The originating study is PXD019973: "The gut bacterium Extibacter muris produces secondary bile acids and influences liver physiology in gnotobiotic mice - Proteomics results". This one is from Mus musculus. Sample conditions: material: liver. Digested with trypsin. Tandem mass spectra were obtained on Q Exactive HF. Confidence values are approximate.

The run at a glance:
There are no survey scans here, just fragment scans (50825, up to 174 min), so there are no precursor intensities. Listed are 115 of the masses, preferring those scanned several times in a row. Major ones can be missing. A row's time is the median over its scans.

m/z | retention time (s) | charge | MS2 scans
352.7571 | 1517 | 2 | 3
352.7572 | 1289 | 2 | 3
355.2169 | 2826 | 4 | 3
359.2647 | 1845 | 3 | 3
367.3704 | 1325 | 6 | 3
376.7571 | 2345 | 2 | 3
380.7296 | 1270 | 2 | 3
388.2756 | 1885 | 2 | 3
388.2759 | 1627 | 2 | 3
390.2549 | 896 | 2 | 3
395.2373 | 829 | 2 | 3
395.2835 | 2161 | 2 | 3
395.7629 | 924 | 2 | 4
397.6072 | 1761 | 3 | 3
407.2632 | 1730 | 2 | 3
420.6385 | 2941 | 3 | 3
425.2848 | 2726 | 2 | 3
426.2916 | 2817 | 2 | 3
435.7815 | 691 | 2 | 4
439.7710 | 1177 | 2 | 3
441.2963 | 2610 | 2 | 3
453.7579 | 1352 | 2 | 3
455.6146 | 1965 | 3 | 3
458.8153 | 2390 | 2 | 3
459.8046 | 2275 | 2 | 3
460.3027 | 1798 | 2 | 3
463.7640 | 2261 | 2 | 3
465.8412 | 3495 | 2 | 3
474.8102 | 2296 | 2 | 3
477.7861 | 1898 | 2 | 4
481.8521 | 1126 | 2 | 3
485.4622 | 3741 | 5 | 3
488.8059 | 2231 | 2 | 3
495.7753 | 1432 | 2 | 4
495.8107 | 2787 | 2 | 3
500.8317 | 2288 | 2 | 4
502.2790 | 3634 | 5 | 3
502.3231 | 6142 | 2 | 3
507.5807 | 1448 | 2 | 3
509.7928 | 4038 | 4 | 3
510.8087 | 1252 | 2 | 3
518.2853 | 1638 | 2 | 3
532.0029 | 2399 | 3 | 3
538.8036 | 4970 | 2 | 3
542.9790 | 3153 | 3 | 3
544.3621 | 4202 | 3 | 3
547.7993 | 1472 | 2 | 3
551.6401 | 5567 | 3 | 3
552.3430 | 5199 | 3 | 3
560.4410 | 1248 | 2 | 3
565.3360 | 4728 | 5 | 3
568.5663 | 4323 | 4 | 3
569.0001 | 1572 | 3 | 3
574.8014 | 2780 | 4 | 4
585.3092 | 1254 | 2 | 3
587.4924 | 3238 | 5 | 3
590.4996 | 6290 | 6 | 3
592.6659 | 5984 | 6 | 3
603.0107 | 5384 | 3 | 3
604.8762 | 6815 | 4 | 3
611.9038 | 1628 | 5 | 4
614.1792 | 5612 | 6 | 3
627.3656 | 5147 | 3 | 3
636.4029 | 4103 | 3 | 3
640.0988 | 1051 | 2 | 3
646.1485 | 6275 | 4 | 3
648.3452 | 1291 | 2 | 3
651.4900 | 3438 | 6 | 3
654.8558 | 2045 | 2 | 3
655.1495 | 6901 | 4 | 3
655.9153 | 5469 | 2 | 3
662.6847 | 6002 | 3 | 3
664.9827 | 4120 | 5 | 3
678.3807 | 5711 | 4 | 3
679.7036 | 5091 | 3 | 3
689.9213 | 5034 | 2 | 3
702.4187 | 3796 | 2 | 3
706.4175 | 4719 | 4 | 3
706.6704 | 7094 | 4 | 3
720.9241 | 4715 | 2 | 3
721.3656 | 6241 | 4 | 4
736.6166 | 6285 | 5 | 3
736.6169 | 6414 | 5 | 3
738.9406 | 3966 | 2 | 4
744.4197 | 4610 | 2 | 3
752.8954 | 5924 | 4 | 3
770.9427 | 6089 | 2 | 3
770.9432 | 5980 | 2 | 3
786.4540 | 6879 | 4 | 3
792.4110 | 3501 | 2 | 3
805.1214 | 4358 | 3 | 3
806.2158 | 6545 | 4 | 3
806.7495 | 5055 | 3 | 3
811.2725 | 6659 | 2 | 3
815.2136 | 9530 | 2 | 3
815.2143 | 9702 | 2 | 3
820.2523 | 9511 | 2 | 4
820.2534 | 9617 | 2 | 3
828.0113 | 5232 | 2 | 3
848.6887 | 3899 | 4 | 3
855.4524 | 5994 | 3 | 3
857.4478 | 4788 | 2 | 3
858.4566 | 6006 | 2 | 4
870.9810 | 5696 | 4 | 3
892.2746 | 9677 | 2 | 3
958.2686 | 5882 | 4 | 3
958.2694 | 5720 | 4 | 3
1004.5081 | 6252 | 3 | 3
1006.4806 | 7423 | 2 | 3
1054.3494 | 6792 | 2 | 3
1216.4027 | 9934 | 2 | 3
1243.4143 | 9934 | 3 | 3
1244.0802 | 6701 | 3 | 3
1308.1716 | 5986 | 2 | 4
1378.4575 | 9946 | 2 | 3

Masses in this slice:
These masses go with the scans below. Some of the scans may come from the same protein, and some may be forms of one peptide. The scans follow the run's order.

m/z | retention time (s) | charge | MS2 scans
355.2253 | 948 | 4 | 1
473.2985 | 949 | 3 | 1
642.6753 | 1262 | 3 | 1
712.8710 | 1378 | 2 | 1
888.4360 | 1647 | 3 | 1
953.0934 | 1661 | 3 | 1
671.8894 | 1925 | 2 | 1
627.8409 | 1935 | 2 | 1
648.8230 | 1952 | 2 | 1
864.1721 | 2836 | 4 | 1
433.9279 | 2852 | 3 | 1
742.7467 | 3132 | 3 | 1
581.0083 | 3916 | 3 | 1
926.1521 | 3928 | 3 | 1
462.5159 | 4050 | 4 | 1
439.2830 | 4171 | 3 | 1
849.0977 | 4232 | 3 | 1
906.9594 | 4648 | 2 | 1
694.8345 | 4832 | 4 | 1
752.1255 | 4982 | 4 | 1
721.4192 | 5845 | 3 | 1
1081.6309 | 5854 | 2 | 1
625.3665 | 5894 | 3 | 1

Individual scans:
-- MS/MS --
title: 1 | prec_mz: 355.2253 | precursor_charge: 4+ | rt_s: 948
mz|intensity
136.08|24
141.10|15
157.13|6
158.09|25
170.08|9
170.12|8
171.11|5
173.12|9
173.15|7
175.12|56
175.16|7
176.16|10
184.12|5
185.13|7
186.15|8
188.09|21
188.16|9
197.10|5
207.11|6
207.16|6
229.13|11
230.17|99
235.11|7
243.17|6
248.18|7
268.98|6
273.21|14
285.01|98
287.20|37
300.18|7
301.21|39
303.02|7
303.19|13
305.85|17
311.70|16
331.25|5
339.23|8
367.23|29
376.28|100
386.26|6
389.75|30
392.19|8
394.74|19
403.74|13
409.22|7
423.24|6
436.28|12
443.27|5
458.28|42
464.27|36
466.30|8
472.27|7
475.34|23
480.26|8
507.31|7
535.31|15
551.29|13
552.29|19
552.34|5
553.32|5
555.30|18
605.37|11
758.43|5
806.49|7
Explained peaks:
376.28	y1 +K[TMT6plex]
475.34	y2 +V
367.23	b1 +[TMT6plex]-H
184.12	b1++
466.30	b2 +V
311.70	b3++ +R
806.49	b5 +PS
403.74	b5++
472.27	b6++ +H
605.37	b3-NH3
303.19	b3-NH3++
394.74	b5-H2O++
339.23	a1
230.17	intact tag
Best hit: [TMT6plex]-HVRPSHVK[TMT6plex] (prob. 0.99)
From: Pyrethroid hydrolase Ces2a (Ces2a, Q8QZR3)

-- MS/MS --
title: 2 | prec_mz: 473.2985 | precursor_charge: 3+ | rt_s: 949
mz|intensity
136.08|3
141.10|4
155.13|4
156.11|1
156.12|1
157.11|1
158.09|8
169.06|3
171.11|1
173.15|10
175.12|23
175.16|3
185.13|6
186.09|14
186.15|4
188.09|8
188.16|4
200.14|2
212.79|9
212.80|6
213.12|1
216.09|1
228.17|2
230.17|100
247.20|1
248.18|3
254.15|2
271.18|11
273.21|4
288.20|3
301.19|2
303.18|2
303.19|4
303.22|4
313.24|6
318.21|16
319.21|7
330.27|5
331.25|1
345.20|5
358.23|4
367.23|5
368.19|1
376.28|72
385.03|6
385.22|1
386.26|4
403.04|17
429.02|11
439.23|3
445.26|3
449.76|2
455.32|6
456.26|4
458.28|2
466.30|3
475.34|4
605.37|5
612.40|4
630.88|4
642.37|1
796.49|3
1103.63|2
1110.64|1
The same neutral mass as scan 1, at another charge and at about the same time. The peaks in common include that scan's b1, b2, y1 and y2.
Explained peaks:
376.28	y1 +K[TMT6plex]
475.34	y2 +V
612.40	y3 +H
796.49	y5 +PS
367.23	b1 +[TMT6plex]-H
466.30	b2 +V
605.37	b3-NH3
303.19	b3-NH3++
230.17	intact tag
Best hit: [TMT6plex]-HVRPSHVK[TMT6plex] (prob. 0.99)
From: Pyrethroid hydrolase Ces2a (Ces2a, Q8QZR3)

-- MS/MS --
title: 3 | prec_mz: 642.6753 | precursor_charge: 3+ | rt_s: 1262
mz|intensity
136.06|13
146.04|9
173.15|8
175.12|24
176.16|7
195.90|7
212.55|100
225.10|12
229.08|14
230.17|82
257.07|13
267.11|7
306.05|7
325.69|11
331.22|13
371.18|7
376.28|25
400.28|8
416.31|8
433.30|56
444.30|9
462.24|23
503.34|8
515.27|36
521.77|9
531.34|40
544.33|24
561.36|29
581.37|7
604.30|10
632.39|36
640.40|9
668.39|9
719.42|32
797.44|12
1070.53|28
Explained peaks:
376.28	y1 +K[TMT6plex]
433.30	y2 +G
561.36	y3 +Q
632.39	y4 +A
719.42	y5 +S
521.77	y8++ +GEH
331.22	b1 +[TMT6plex]-T
444.30	b2 +I
531.34	b3 +S
668.39	b4 +H
797.44	b5 +E
1070.53	b8 +SGE
604.30	b9++ +H
544.33	y3-NH3
325.69	b4-H2O++
462.24	b7-H2O++
416.31	a2
503.34	a3
640.40	a4
225.10	internal SH
267.11	internal HE
230.17	intact tag
Best hit: [TMT6plex]-TISHESGEHSAQGK[TMT6plex] (prob. 0.99)
From: Endomucin (Emcn, Q9R0H2)

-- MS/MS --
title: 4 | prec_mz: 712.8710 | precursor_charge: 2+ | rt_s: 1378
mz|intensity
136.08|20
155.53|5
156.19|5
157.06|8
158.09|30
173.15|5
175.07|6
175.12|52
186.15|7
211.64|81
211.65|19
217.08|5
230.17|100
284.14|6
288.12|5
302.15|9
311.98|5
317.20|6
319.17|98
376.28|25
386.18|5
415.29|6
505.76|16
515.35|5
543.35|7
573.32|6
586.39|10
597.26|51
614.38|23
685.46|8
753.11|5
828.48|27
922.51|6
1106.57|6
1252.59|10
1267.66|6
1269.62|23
Explained peaks:
175.12	y1 +R
319.17	y3 +GS
597.26	y5 +YD
415.29	b2 +[TMT6plex]-KG
543.35	b3 +Q
614.38	b4 +A
828.48	b6 +VD
1106.57	b8 +YD
158.09	y1-NH3
302.15	y3-NH3
515.35	a3
586.39	a4
136.08	Y immonium
230.17	intact tag
Best hit: [TMT6plex]-KGQAVDYDGSR (prob. 0.70); alternatively K[TMT6plex]GQAVDYDGSR (prob. 0.05)
From: Protein disulfide-isomerase A4 (Pdia4, P08003), if the peptide is right

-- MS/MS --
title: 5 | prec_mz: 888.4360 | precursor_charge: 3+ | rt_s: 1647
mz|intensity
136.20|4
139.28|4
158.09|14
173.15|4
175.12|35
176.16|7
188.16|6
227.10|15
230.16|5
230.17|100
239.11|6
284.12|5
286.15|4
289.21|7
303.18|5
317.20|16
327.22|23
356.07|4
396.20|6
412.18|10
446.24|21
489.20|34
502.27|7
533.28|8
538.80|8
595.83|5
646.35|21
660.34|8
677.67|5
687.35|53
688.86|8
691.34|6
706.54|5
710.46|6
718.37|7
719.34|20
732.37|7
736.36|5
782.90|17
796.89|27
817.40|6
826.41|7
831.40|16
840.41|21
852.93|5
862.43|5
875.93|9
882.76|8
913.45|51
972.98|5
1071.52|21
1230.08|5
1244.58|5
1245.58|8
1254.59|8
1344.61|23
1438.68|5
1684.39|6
Explained peaks:
175.12	y1 +R
303.18	y2 +Q
502.27	y4 +AQ
687.35	y6 +GQ
913.45	y8 +PE
1071.52	y10 +SA
1344.61	y13 +GSE
972.98	y16++ +K[TMT6plex]NE
317.20	b1 +[TMT6plex]-S
446.24	b2 +E
533.28	b3 +S
719.34	b5 +GE
538.80	b6++ +K[TMT6plex]
595.83	b7++ +N
660.34	b8++ +E
688.86	b9++ +G
732.37	b10++ +S
796.89	b11++ +E
840.41	b12++ +S
875.93	b13++ +A
158.09	y1-NH3
286.15	y2-NH3
831.40	b12-H2O++
289.21	a1
691.34	a5
882.76	precursor-NH3+++
227.10	internal PE
284.12	internal PEG
412.18	internal PEGQ
230.17	intact tag
Best hit: [TMT6plex]-SESGEK[TMT6plex]NEGSESAPEGQAQQR (prob. 0.99)
From: Y-box-binding protein 1 (Ybx1, P62960)

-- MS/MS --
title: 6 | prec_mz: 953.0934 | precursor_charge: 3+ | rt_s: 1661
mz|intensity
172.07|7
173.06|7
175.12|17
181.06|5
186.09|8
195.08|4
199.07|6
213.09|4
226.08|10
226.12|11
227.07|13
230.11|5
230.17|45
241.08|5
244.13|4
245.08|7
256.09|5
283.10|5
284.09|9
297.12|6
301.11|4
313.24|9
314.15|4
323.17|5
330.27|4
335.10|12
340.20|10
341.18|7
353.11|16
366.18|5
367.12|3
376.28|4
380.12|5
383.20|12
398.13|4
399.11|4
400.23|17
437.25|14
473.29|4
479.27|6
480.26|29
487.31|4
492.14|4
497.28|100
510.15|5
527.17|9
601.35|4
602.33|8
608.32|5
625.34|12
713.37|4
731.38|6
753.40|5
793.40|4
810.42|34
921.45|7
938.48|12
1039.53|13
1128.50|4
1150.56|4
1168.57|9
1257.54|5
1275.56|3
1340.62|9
Explained peaks:
175.12	y1 +R
400.23	y3 +PQ
497.28	y4 +P
625.34	y5 +Q
753.40	y6 +Q
810.42	y7 +G
938.48	y8 +Q
1039.53	y9 +T
1168.57	y10 +E
1340.62	y12 +GD
245.08	b2 +ED
1275.56	b9
383.20	y3-NH3
479.27	y4-H2O
480.26	y4-NH3
608.32	y5-NH3
793.40	y7-NH3
921.45	y8-NH3
1150.56	y10-H2O
227.07	b2-H2O
284.09	b3-H2O
398.13	b4-H2O
399.11	b4-NH3
527.17	b5-H2O
1128.50	b8-H2O
1257.54	b9-H2O
172.07	internal GN
173.06	internal DG
186.09	internal QG
226.12	internal QP
230.11	internal TQ
283.10	internal GNE-H2O
301.11	internal GNE
314.15	internal QGQ
323.17	internal QPP
473.29	internal DK[TMT6plex]
487.31	internal K[TMT6plex]E
601.35	internal K[TMT6plex]EN
602.33	internal EDK[TMT6plex]
731.38	internal EEDK[TMT6plex]
230.17	intact tag
Best hit: EDGNEEDK[TMT6plex]ENQGDETQGQQPPQR (prob. 0.99)
From: Y-box-binding protein 1 (Ybx1, P62960)

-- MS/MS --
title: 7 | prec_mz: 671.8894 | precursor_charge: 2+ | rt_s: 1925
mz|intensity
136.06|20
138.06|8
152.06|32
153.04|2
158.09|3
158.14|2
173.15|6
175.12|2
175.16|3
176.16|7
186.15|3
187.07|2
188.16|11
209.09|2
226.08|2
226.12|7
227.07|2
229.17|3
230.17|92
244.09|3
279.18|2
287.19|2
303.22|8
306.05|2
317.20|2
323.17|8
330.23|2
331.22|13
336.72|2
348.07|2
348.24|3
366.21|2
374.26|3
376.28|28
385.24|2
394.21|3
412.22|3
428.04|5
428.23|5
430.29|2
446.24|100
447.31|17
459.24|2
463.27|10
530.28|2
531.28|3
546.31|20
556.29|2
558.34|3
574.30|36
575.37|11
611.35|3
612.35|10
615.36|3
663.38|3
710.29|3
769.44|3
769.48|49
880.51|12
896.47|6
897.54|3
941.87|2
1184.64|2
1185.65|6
Explained peaks:
376.28	y1 +K[TMT6plex]
447.31	y2 +A
575.37	y3 +Q
336.72	y4++ +P
769.48	y5 +P
385.24	y5++
897.54	y6 +Q
331.22	b1 +[TMT6plex]-T
446.24	b2 +D
574.30	b3 +Q
896.47	b6 +PPQ
430.29	y2-NH3
558.34	y3-NH3
880.51	y6-NH3
428.23	b2-H2O
556.29	b3-H2O
303.22	a1
546.31	a3
663.38	precursor-NH3++
226.12	internal QP
244.09	internal DQ
323.17	internal QPP
394.21	internal PPQA
230.17	intact tag
Best hit: [TMT6plex]-TDQPPQAK[TMT6plex] (prob. 0.99)
From: Heat shock 70 kDa protein 4 (Hspa4, Q61316)

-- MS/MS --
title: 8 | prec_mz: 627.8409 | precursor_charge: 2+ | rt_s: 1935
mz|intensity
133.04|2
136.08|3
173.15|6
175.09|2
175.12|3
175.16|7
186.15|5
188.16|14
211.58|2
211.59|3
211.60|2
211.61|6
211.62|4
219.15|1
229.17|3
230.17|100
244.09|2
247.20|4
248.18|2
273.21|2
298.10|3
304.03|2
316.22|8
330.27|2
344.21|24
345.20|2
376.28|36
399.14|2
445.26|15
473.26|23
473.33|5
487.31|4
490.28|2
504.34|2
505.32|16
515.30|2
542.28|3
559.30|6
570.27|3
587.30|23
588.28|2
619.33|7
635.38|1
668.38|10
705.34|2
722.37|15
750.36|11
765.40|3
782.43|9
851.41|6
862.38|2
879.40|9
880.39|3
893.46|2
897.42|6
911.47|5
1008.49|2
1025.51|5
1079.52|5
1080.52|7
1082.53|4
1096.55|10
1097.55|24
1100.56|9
Explained peaks: no ion series assigned
Best hit: unknown

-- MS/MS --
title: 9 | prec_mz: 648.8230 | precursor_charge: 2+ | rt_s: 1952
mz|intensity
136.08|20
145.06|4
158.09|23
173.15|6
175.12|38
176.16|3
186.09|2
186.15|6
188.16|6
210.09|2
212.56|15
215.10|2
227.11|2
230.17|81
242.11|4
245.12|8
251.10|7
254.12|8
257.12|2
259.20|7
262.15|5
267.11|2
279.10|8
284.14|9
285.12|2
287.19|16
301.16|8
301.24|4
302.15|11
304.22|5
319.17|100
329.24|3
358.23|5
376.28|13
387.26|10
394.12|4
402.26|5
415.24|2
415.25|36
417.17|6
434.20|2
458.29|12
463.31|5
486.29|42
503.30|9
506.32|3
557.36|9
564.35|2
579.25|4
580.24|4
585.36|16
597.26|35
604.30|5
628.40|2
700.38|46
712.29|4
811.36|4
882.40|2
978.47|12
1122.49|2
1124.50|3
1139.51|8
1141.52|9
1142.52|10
Explained peaks:
175.12	y1 +R
262.15	y2 +S
319.17	y3 +G
434.20	y4 +D
597.26	y5 +Y
712.29	y6 +D
811.36	y7 +V
882.40	y8 +A
287.19	b1 +[TMT6plex]-G
415.25	b2 +Q
486.29	b3 +A
585.36	b4 +V
700.38	b5 +D
978.47	b7 +YD
158.09	y1-NH3
245.12	y2-NH3
301.16	y3-H2O
302.15	y3-NH3
417.17	y4-NH3
579.25	y5-H2O
580.24	y5-NH3
259.20	a1
387.26	a2
458.29	a3
557.36	a4
145.06	internal GS
215.10	internal VD
251.10	internal DY-CO
279.10	internal DY
394.12	internal DYD
136.08	Y immonium
230.17	intact tag
Best hit: [TMT6plex]-GQAVDYDGSR (prob. 0.99)
From: Protein disulfide-isomerase A4 (Pdia4, P08003)

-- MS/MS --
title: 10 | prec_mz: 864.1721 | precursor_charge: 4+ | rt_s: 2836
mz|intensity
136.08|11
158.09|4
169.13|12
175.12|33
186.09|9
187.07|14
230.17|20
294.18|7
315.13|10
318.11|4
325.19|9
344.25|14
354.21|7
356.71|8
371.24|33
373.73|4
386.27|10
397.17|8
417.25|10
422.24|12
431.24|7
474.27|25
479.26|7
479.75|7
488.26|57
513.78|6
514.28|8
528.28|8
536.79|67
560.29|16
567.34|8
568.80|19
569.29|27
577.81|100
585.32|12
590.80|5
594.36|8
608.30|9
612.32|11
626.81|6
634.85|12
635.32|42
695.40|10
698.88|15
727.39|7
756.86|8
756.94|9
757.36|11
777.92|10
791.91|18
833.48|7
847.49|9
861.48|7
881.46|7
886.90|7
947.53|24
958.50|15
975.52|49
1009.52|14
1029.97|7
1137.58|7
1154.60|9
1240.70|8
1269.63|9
Explained peaks:
175.12	y1 +R
371.24	y3 +PV
356.71	y6++ +QGR
513.78	y10++
1154.60	y11 +Q
577.81	y11++
1269.63	y12 +N[Deamidated]
635.32	y12++
756.86	y15++ +GAD
886.90	y17++ +ME
386.27	b1 +[TMT6plex]-R
861.48	b5
431.24	b5++
975.52	b6 +N
488.26	b6++
536.79	b7++ +P
585.32	b8++ +P
634.85	b9++ +V
698.88	b10++ +Q
727.39	b11++ +G
791.91	b12++ +E
158.09	y1-NH3
354.21	y3-NH3
567.34	y5-NH3
695.40	y6-NH3
881.46	y8-NH3
1009.52	y10-NH3
1137.58	y11-NH3
568.80	y11-H2O++
569.29	y11-NH3++
626.81	y12-NH3++
594.36	b3-NH3
422.24	b5-H2O++
958.50	b6-NH3
479.26	b6-H2O++
479.75	b6-NH3++
528.28	b7-NH3++
833.48	a5
947.53	a6
186.09	internal QG
187.07	internal GE
294.18	internal PPV
315.13	internal QGE
318.11	internal MEG
325.19	internal PVQ
608.30	internal PPVQGE
136.08	Y immonium
230.17	intact tag
514.28	y10++ 13C
757.36	y15++ 13C
Best hit: [TMT6plex]-RPQYSNPPVQGEVMEGADN[Deamidated]QGAGEQGRPVR (prob. 0.99)
From: Y-box-binding protein 1 (Ybx1, P62960)

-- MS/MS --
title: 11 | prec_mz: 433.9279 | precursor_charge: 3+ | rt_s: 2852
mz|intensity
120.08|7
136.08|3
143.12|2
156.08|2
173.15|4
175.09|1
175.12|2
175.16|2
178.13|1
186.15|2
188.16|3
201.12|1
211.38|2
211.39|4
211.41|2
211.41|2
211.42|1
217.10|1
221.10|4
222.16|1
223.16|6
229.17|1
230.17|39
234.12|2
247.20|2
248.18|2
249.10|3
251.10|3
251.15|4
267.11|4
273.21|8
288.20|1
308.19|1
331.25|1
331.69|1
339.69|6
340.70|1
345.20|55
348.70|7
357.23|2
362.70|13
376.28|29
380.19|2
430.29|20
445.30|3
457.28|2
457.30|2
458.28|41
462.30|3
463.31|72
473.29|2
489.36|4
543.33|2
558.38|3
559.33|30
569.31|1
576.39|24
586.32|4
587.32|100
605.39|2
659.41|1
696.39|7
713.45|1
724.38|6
Explained peaks:
376.28	y1 +K[TMT6plex]
463.31	y2 +S
576.39	y3 +L
713.45	y4 +H
357.23	y4++
345.20	b1 +[TMT6plex]-D
458.28	b2 +L
587.32	b3 +E
724.38	b4 +H
362.70	b4++
445.30	y2-H2O
223.16	y2-H2O++
558.38	y3-H2O
569.31	b3-H2O
430.29	a2
559.33	a3
696.39	a4
201.12	internal LS
249.10	internal EH-H2O
251.15	internal HL
267.11	internal EH
380.19	internal LEH
230.17	intact tag
Best hit: [TMT6plex]-DLEHLSK[TMT6plex] (prob. 0.99)
From: Protein disulfide-isomerase A4 (Pdia4, P08003)

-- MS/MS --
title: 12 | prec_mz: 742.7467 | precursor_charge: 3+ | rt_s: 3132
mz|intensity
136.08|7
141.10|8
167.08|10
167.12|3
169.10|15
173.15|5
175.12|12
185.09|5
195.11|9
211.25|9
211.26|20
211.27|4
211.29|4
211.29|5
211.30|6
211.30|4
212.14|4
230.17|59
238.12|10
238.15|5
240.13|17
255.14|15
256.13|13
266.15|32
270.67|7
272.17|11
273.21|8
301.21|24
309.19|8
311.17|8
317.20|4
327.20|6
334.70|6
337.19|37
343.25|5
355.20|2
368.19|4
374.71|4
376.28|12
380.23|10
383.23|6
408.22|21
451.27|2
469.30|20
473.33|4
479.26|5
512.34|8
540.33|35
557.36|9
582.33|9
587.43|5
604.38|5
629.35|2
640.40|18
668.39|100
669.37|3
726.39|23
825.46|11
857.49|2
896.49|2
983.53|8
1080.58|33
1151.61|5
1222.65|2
Explained peaks:
175.12	y1 +R
272.17	y2 +P
582.33	y6
669.37	y7 +S
726.39	y8 +G
825.46	y9 +V
896.49	y10 +A
983.53	y11 +S
1080.58	y12 +P
1151.61	y13 +A
1222.65	y14 +A
301.21	b1 +[TMT6plex]-A
469.30	b3 +PA
540.33	b4 +A
668.39	b5 +Q
255.14	y2-NH3
273.21	a1
512.34	a4
640.40	a5
141.10	internal PA-CO
167.08	internal PS-H2O
167.12	internal PP-CO
169.10	internal PA
185.09	internal PS
195.11	internal PP
238.12	internal APS-H2O
240.13	internal PAA
256.13	internal APS
266.15	internal PPA
311.17	internal PAAA
337.19	internal PPAA
355.20	internal PSAV
368.19	internal PAAQ
408.22	internal PPAAA
479.26	internal PPAAAA
230.17	intact tag
Best hit: [TMT6plex]-APAAQPPAAAAPSAVGSPAAAPR (prob. 0.99)
From: Coiled-coil-helix-coiled-coil-helix domain-containing protein 2 (Chchd2, Q9D1L0)

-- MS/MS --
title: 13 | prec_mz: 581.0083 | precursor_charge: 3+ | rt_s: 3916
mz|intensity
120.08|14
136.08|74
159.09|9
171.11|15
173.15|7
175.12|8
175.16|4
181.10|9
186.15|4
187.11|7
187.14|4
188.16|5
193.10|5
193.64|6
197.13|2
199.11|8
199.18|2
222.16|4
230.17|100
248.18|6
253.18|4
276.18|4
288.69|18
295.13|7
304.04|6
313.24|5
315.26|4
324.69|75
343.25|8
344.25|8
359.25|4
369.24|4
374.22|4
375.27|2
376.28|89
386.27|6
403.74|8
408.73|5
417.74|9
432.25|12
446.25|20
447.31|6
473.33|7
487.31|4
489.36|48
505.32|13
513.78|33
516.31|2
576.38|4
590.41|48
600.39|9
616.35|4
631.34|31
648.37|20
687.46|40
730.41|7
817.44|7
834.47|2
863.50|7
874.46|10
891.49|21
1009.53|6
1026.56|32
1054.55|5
Explained peaks:
376.28	y1 +K[TMT6plex]
489.36	y2 +L
590.41	y3 +T
687.46	y4 +P
386.27	b1 +[TMT6plex]-R
193.64	b1++
648.37	b3 +FD
324.69	b3++
374.22	b4++ +V
834.47	b5 +S
417.74	b5++
891.49	b6 +G
446.25	b6++
1054.55	b7 +Y
359.25	y1-NH3
516.31	b2-NH3
631.34	b3-NH3
730.41	b4-NH3
817.44	b5-NH3
408.73	b5-H2O++
874.46	b6-NH3
863.50	a6
1026.56	a7
171.11	internal PT-CO
181.10	internal PT-H2O
187.11	internal VS
199.11	internal PT
120.08	F immonium
136.08	Y immonium
230.17	intact tag
Best hit: [TMT6plex]-RFDVSGYPTLK[TMT6plex] (prob. 0.99)
From: Protein disulfide-isomerase A4 (Pdia4, P08003)

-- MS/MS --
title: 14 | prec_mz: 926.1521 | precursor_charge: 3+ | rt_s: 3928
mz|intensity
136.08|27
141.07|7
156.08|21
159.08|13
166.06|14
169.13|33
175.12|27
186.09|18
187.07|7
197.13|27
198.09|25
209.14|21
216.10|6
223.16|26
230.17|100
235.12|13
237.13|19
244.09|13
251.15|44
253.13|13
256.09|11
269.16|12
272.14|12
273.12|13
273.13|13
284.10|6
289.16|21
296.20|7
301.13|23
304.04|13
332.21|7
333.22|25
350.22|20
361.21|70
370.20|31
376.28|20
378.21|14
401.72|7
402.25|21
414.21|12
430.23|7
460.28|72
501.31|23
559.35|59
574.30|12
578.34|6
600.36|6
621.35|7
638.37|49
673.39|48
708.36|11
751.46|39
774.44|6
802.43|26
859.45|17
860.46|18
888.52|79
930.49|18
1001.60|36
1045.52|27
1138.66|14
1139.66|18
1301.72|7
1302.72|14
Explained peaks:
175.12	y1 +R
289.16	y3 +GG
402.25	y4 +L
501.31	y5 +V
638.37	y6 +H
751.46	y7 +L
888.52	y8 +H
1001.60	y9 +I
1138.66	y10 +H
1301.72	y11 +Y
361.21	b1 +[TMT6plex]-M
460.28	b2 +V
559.35	b3 +V
673.39	b4 +N
802.43	b5 +E
859.45	b6 +G
930.49	b7 +A
1045.52	b8 +D
272.14	y3-NH3
621.35	y6-NH3
333.22	a1
774.44	a5
159.08	internal EG-CO
186.09	internal GQ
187.07	internal EG
198.09	internal QS-H2O
209.14	internal HV-CO
216.10	internal QS
223.16	internal HI-CO
237.13	internal HV
244.09	internal NE
251.15	internal HI
273.12	internal GQS
273.13	internal YH-CO
301.13	internal YH
350.22	internal LHV
414.21	internal YHI
136.08	Y immonium
230.17	intact tag
860.46	b6 13C
1139.66	y10 13C
1302.72	y11 13C
Best hit: [TMT6plex]-MVVNEGADGGQSVYHIHLHVLGGR selected as M+2 (prob. 0.99)
From: Adenosine 5'-monophosphoramidase HINT1 (Hint1, P70349)

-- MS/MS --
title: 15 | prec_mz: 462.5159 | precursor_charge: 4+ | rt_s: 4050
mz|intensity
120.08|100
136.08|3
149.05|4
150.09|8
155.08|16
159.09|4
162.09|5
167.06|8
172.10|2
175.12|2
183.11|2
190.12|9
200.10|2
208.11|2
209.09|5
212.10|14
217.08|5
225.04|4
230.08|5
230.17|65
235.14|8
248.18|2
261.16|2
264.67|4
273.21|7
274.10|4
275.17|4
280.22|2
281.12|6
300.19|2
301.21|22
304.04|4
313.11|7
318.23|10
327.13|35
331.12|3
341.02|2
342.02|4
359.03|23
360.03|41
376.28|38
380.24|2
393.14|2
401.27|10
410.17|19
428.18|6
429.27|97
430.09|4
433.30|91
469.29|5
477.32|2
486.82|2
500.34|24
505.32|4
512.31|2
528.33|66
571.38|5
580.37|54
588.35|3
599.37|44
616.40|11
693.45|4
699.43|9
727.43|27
Explained peaks:
376.28	y1 +K[TMT6plex]
433.30	y2 +G
580.37	y3 +F
693.45	y4 +I
301.21	b1 +[TMT6plex]-A
429.27	b2 +Q
528.33	b3 +V
599.37	b4 +A
727.43	b5 +Q
273.21	a1
401.27	a2
500.34	a3
571.38	a4
699.43	a5
155.08	internal PG
200.10	internal AQ
212.10	internal PGG
217.08	internal DT
230.08	internal GGD
261.16	internal IF
274.10	internal GDT
327.13	internal PGGD
331.12	internal GGDT
428.18	internal PGGDT
120.08	F immonium
230.17	intact tag
Best hit: [TMT6plex]-AQVAQPGGDTIFGK[TMT6plex] (prob. 0.99)
From: Adenosine 5'-monophosphoramidase HINT1 (Hint1, P70349)

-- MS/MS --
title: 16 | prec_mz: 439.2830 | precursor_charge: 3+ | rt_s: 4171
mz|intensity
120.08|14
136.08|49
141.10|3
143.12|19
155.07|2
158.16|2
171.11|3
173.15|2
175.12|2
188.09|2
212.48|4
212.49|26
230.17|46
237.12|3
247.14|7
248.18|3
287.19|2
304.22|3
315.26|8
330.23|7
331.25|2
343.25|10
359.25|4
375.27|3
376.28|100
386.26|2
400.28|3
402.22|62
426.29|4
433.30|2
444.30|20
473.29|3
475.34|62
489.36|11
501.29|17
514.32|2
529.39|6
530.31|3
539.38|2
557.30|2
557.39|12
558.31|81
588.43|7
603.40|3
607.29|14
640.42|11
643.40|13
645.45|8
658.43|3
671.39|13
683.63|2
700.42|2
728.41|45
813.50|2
Explained peaks:
376.28	y1 +K[TMT6plex]
475.34	y2 +V
588.43	y3 +L
645.45	y4 +G
287.19	b1 +[TMT6plex]-G
402.22	b2 +D
501.29	b3 +V
558.31	b4 +G
671.39	b5 +L
728.41	b6 +G
359.25	y1-NH3
473.29	a3
530.31	a4
643.40	a5
700.42	a6
143.12	internal GL-CO
171.11	internal GL
230.17	intact tag
Best hit: [TMT6plex]-GDVGLGLVK[TMT6plex] (prob. 0.99)
From: Staphylococcal nuclease domain-containing protein 1 (Snd1, Q78PY7)

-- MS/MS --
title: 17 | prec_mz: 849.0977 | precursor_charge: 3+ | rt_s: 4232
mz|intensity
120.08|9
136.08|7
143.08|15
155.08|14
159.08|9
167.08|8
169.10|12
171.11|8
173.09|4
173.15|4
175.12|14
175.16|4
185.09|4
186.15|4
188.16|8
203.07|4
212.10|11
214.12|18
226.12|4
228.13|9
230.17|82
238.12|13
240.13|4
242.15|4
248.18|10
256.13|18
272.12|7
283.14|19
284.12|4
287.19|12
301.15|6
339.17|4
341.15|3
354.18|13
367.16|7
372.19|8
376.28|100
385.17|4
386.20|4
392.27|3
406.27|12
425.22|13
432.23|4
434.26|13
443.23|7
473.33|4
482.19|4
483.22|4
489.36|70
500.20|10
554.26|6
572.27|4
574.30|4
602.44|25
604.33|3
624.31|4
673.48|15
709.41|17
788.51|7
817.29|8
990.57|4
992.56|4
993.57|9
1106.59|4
Explained peaks:
376.28	y1 +K[TMT6plex]
489.36	y2 +L
602.44	y3 +L
673.48	y4 +A
788.51	y5 +D
990.57	y7 +SD
143.08	b2 +AA
214.12	b3 +A
372.19	b5 +AS
443.23	b6 +A
354.18	b5-H2O
425.22	b6-H2O
238.12	internal TPG-H2O
242.15	internal AGI
256.13	internal TPG
272.12	internal AAE
301.15	internal AAAS
385.17	internal PGTE
500.20	internal PGTED
230.17	intact tag
Best hit: AAAASAAEAGIATPGTEDSDDALLK[TMT6plex] (prob. 0.85)
From: 26S proteasome non-ATPase regulatory subunit 4 (Psmd4, O35226)

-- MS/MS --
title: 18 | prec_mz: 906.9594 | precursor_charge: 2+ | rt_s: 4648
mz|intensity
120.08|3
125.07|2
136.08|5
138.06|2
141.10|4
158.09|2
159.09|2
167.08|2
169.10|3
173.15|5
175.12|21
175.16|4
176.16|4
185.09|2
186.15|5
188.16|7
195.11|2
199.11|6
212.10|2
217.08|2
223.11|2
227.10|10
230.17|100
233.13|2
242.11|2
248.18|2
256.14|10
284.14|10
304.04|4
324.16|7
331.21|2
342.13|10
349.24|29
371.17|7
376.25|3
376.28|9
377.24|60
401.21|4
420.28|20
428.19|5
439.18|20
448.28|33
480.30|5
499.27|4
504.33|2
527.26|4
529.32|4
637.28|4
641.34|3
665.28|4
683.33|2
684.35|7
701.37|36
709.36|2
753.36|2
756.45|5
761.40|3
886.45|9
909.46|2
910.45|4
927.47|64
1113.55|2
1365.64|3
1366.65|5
Explained peaks:
175.12	y1 +R
331.21	y3 +GV
701.37	y6 +PWS
927.47	y8 +PE
1365.64	y12
683.33	y12++
377.24	b1 +[TMT6plex]-F
448.28	b2 +A
886.45	b6
158.09	y1-NH3
401.21	y4-NH3
684.35	y6-NH3
909.46	y8-H2O
910.45	y8-NH3
349.24	a1
420.28	a2
141.10	internal AP-CO
169.10	internal AP
195.11	internal PP
199.11	internal PE-CO
227.10	internal PE
256.14	internal PW-CO
284.14	internal PW
324.16	internal PPE
342.13	internal PED
371.17	internal PWS
428.19	internal PWSG
439.18	internal PPED
527.26	internal PWSGV
665.28	internal PPEDPE
120.08	F immonium
159.09	W immonium
230.17	intact tag
1366.65	y12 13C
Best hit: [TMT6plex]-FAPPEDPEPWSGVR (prob. 0.90)
From: Pyrethroid hydrolase Ces2a (Ces2a, Q8QZR3)

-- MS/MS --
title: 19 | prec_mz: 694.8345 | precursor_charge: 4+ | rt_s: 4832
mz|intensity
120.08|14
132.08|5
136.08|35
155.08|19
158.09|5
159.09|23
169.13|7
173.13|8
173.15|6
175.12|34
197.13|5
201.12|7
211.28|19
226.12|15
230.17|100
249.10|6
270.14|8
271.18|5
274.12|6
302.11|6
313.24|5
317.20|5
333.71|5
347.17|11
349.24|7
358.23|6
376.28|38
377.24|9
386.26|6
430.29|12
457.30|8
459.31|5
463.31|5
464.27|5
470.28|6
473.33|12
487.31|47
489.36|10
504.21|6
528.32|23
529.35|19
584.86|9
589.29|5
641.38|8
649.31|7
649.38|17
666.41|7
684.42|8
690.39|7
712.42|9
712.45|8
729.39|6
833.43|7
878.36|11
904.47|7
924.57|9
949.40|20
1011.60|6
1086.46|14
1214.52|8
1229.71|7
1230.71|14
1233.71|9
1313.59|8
Explained peaks:
175.12	y1 +R
347.17	y3 +GD
589.29	y5 +LE
878.36	y7 +C[Carbamidomethyl]E
949.40	y8 +A
1086.46	y9 +H
1214.52	y10 +Q
1313.59	y11 +V
487.31	b2 +K[TMT6plex]E
641.38	b4 +PG
712.42	b5 +A
158.09	y1-NH3
470.28	b2-NH3
459.31	a2
684.42	a5
226.12	internal PGA
504.21	internal PGAYD
136.08	Y immonium
159.09	W immonium
230.17	intact tag
Best hit: K[TMT6plex]EPGAYDWSSIVQHAC[Carbamidomethyl]ELEGDR (prob. 0.70); alternatively [TMT6plex]-KEPGAYDWSSIVQHAC[Carbamidomethyl]ELEGDR (prob. 0.25)
From: Indolethylamine N-methyltransferase (Inmt, P40936)

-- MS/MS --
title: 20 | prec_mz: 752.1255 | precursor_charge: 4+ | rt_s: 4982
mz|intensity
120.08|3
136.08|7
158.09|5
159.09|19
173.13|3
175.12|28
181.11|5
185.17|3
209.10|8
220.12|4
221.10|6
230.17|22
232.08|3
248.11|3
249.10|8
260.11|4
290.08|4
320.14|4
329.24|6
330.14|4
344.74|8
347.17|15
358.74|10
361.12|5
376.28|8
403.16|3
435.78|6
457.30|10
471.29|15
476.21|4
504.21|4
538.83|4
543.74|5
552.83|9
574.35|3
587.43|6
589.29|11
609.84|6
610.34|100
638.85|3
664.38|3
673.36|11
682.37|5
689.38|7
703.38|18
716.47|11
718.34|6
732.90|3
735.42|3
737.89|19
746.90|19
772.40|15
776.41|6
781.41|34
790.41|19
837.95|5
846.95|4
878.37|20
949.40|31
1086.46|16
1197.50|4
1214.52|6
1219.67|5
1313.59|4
Explained peaks:
175.12	y1 +R
347.17	y3 +GD
476.21	y4 +E
589.29	y5 +L
718.34	y6 +E
878.37	y7 +C[Carbamidomethyl]
949.40	y8 +A
1086.46	y9 +H
543.74	y9++
1214.52	y10 +Q
1313.59	y11 +V
587.43	b1 +[TMT6plex]-K[TMT6plex]
716.47	b2 +E
358.74	b2++
435.78	b4++ +PG
471.29	b5++ +A
552.83	b6++ +Y
1219.67	b7 +D
610.34	b7++
703.38	b8++ +W
746.90	b9++ +S
790.41	b10++ +S
846.95	b11++ +I
158.09	y1-NH3
330.14	y3-NH3
1197.50	y10-NH3
737.89	b9-H2O++
781.41	b10-H2O++
837.95	b11-H2O++
181.11	internal HA-CO
209.10	internal HA
232.08	internal AC[Carbamidomethyl]
290.08	internal C[Carbamidomethyl]E
361.12	internal AC[Carbamidomethyl]E
403.16	internal C[Carbamidomethyl]EL
504.21	internal PGAYD
136.08	Y immonium
159.09	W immonium
230.17	intact tag
Best hit: [TMT6plex]-K[TMT6plex]EPGAYDWSSIVQHAC[Carbamidomethyl]ELEGDR (prob. 0.99)
From: Indolethylamine N-methyltransferase (Inmt, P40936)

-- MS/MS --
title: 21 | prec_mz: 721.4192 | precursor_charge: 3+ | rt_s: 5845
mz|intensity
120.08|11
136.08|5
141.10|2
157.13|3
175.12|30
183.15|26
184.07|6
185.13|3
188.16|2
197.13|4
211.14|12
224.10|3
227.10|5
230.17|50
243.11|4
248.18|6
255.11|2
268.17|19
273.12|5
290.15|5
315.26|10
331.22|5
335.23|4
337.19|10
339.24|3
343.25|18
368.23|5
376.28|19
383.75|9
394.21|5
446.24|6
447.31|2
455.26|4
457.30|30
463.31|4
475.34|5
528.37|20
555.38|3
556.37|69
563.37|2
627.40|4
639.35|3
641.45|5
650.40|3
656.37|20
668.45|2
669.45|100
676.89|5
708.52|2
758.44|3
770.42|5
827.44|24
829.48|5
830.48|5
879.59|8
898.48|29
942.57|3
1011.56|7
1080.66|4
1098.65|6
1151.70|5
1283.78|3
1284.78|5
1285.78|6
Explained peaks:
175.12	y1 +R
290.15	y2 +D
446.24	y4 +GV
656.37	y6 +PL
770.42	y7 +N
827.44	y8 +G
898.48	y9 +A
1011.56	y10 +I
343.25	b1 +[TMT6plex]-I
457.30	b2 +N
556.37	b3 +V
669.45	b4 +L
879.59	b6 +PL
1080.66	b9 +GSG
1151.70	b10 +A
273.12	y2-NH3
639.35	y6-NH3
315.26	a1
528.37	a3
641.45	a4
157.13	internal AI-CO
183.15	internal LP-CO
185.13	internal AI
211.14	internal LP
243.11	internal AGN
268.17	internal PLG
230.17	intact tag
Best hit: [TMT6plex]-INVLPLGSGAIAGNPLGVDR (prob. 0.99)
From: Argininosuccinate lyase (Asl, Q91YI0)

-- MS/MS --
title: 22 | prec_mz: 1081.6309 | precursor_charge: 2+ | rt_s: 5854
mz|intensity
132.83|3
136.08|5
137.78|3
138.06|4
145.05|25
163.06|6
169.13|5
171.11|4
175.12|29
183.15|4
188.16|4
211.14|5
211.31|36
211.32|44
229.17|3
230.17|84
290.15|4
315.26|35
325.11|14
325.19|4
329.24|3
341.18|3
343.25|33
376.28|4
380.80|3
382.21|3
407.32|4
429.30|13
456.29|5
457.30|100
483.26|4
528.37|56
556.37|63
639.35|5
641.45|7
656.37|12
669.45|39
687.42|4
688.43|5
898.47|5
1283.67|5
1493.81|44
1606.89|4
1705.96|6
The same neutral mass as scan 21, at another charge and at about the same time. The peaks in common include that scan's b1, b2, b3, b4, y1, y2, y6 and y9.
Explained peaks:
175.12	y1 +R
290.15	y2 +D
656.37	y6
898.47	y9 +AGN
1283.67	y14
1493.81	y16 +PL
1606.89	y17 +L
1705.96	y18 +V
343.25	b1 +[TMT6plex]-I
457.30	b2 +N
556.37	b3 +V
669.45	b4 +L
639.35	y6-NH3
315.26	a1
429.30	a2
528.37	a3
641.45	a4
171.11	internal LG
183.15	internal LP-CO
211.14	internal LP
325.19	internal NPL
382.21	internal GNPL
483.26	internal PLGSGA
230.17	intact tag
Best hit: [TMT6plex]-INVLPLGSGAIAGNPLGVDR (prob. 0.90)
From: Argininosuccinate lyase (Asl, Q91YI0)

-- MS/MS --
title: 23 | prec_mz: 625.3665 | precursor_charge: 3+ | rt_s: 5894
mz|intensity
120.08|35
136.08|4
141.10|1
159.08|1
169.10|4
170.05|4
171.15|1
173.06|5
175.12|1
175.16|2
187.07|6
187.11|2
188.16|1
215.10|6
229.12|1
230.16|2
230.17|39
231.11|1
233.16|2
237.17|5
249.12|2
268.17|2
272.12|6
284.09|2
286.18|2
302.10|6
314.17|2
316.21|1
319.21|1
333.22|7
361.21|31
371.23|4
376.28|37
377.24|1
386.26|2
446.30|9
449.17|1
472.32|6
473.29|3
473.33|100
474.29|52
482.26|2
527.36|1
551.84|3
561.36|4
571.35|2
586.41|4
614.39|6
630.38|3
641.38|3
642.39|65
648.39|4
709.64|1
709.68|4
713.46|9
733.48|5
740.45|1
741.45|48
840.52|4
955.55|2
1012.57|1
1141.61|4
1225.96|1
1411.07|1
Explained peaks:
376.28	y1 +K[TMT6plex]
473.33	y2 +P
237.17	y2++
586.41	y3 +L
733.48	y4 +F
361.21	b1 +[TMT6plex]-M
474.29	b2 +I
571.35	b3 +P
642.39	b4 +A
741.45	b5 +V
840.52	b6 +V
955.55	b7 +D
1012.57	b8 +G
1141.61	b9 +E
333.22	a1
446.30	a2
614.39	a4
713.46	a5
141.10	internal PA-CO
159.08	internal GE-CO
169.10	internal PA
173.06	internal DG
187.07	internal GE
187.11	internal VD-CO
215.10	internal VD
268.17	internal PAV
272.12	internal VDG
284.09	internal DGE-H2O
302.10	internal DGE
314.17	internal VVD
449.17	internal DGEF
482.26	internal PAVVD
120.08	F immonium
230.17	intact tag
Best hit: [TMT6plex]-MIPAVVDGEFLPK[TMT6plex] (prob. 0.99)
From: Pyrethroid hydrolase Ces2a (Ces2a, Q8QZR3)

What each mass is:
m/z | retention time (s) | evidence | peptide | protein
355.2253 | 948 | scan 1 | [TMT6plex]-HVRPSHVK[TMT6plex] | Ces2a
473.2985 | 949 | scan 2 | [TMT6plex]-HVRPSHVK[TMT6plex] | Ces2a
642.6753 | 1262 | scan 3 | [TMT6plex]-TISHESGEHSAQGK[TMT6plex] | Emcn
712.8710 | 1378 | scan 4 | [TMT6plex]-KGQAVDYDGSR (uncertain) | Pdia4, if the peptide is right
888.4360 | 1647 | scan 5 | [TMT6plex]-SESGEK[TMT6plex]NEGSESAPEGQAQQR | Ybx1
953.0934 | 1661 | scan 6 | EDGNEEDK[TMT6plex]ENQGDETQGQQPPQR | Ybx1
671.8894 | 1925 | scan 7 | [TMT6plex]-TDQPPQAK[TMT6plex] | Hspa4
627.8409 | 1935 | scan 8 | no label | -
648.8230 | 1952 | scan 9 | [TMT6plex]-GQAVDYDGSR | Pdia4
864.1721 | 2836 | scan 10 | [TMT6plex]-RPQYSNPPVQGEVMEGADN[Deamidated]QGAGEQGRPVR | Ybx1
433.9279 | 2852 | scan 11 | [TMT6plex]-DLEHLSK[TMT6plex] | Pdia4
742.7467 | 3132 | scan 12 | [TMT6plex]-APAAQPPAAAAPSAVGSPAAAPR | Chchd2
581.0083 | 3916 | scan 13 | [TMT6plex]-RFDVSGYPTLK[TMT6plex] | Pdia4
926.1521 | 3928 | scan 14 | [TMT6plex]-MVVNEGADGGQSVYHIHLHVLGGR selected as M+2 | Hint1
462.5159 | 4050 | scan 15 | [TMT6plex]-AQVAQPGGDTIFGK[TMT6plex] | Hint1
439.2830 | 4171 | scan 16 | [TMT6plex]-GDVGLGLVK[TMT6plex] | Snd1
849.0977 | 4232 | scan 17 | AAAASAAEAGIATPGTEDSDDALLK[TMT6plex] | Psmd4
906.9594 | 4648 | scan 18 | [TMT6plex]-FAPPEDPEPWSGVR | Ces2a
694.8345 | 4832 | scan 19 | K[TMT6plex]EPGAYDWSSIVQHAC[Carbamidomethyl]ELEGDR (site uncertain) | Inmt
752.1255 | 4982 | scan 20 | [TMT6plex]-K[TMT6plex]EPGAYDWSSIVQHAC[Carbamidomethyl]ELEGDR | Inmt
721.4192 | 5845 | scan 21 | [TMT6plex]-INVLPLGSGAIAGNPLGVDR | Asl
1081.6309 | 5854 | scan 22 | [TMT6plex]-INVLPLGSGAIAGNPLGVDR | Asl
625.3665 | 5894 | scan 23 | [TMT6plex]-MIPAVVDGEFLPK[TMT6plex] | Ces2a

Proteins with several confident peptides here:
- Scans 1, 2, 18 and 23: 3 peptides of Pyrethroid hydrolase Ces2a (Ces2a, Q8QZR3). These scans cover residues 73-86, 308-320 and 446-453 of its 558 residues.
- Scans 5, 6 and 10: 3 peptides of Y-box-binding protein 1 (Ybx1, P62960). These scans cover residues 163-183, 203-232 and 255-277 of its 322 residues.
- Scans 9, 11 and 13: 3 peptides of Protein disulfide-isomerase A4 (Pdia4, P08003). These scans cover residues 139-148, 239-249 and 616-622 of its 638 residues. Scan 4 may belong here too.
- Scans 14 and 15: 2 peptides of Adenosine 5'-monophosphoramidase HINT1 (Hint1, P70349). These scans cover residues 8-21 and 96-119 of its 126 residues.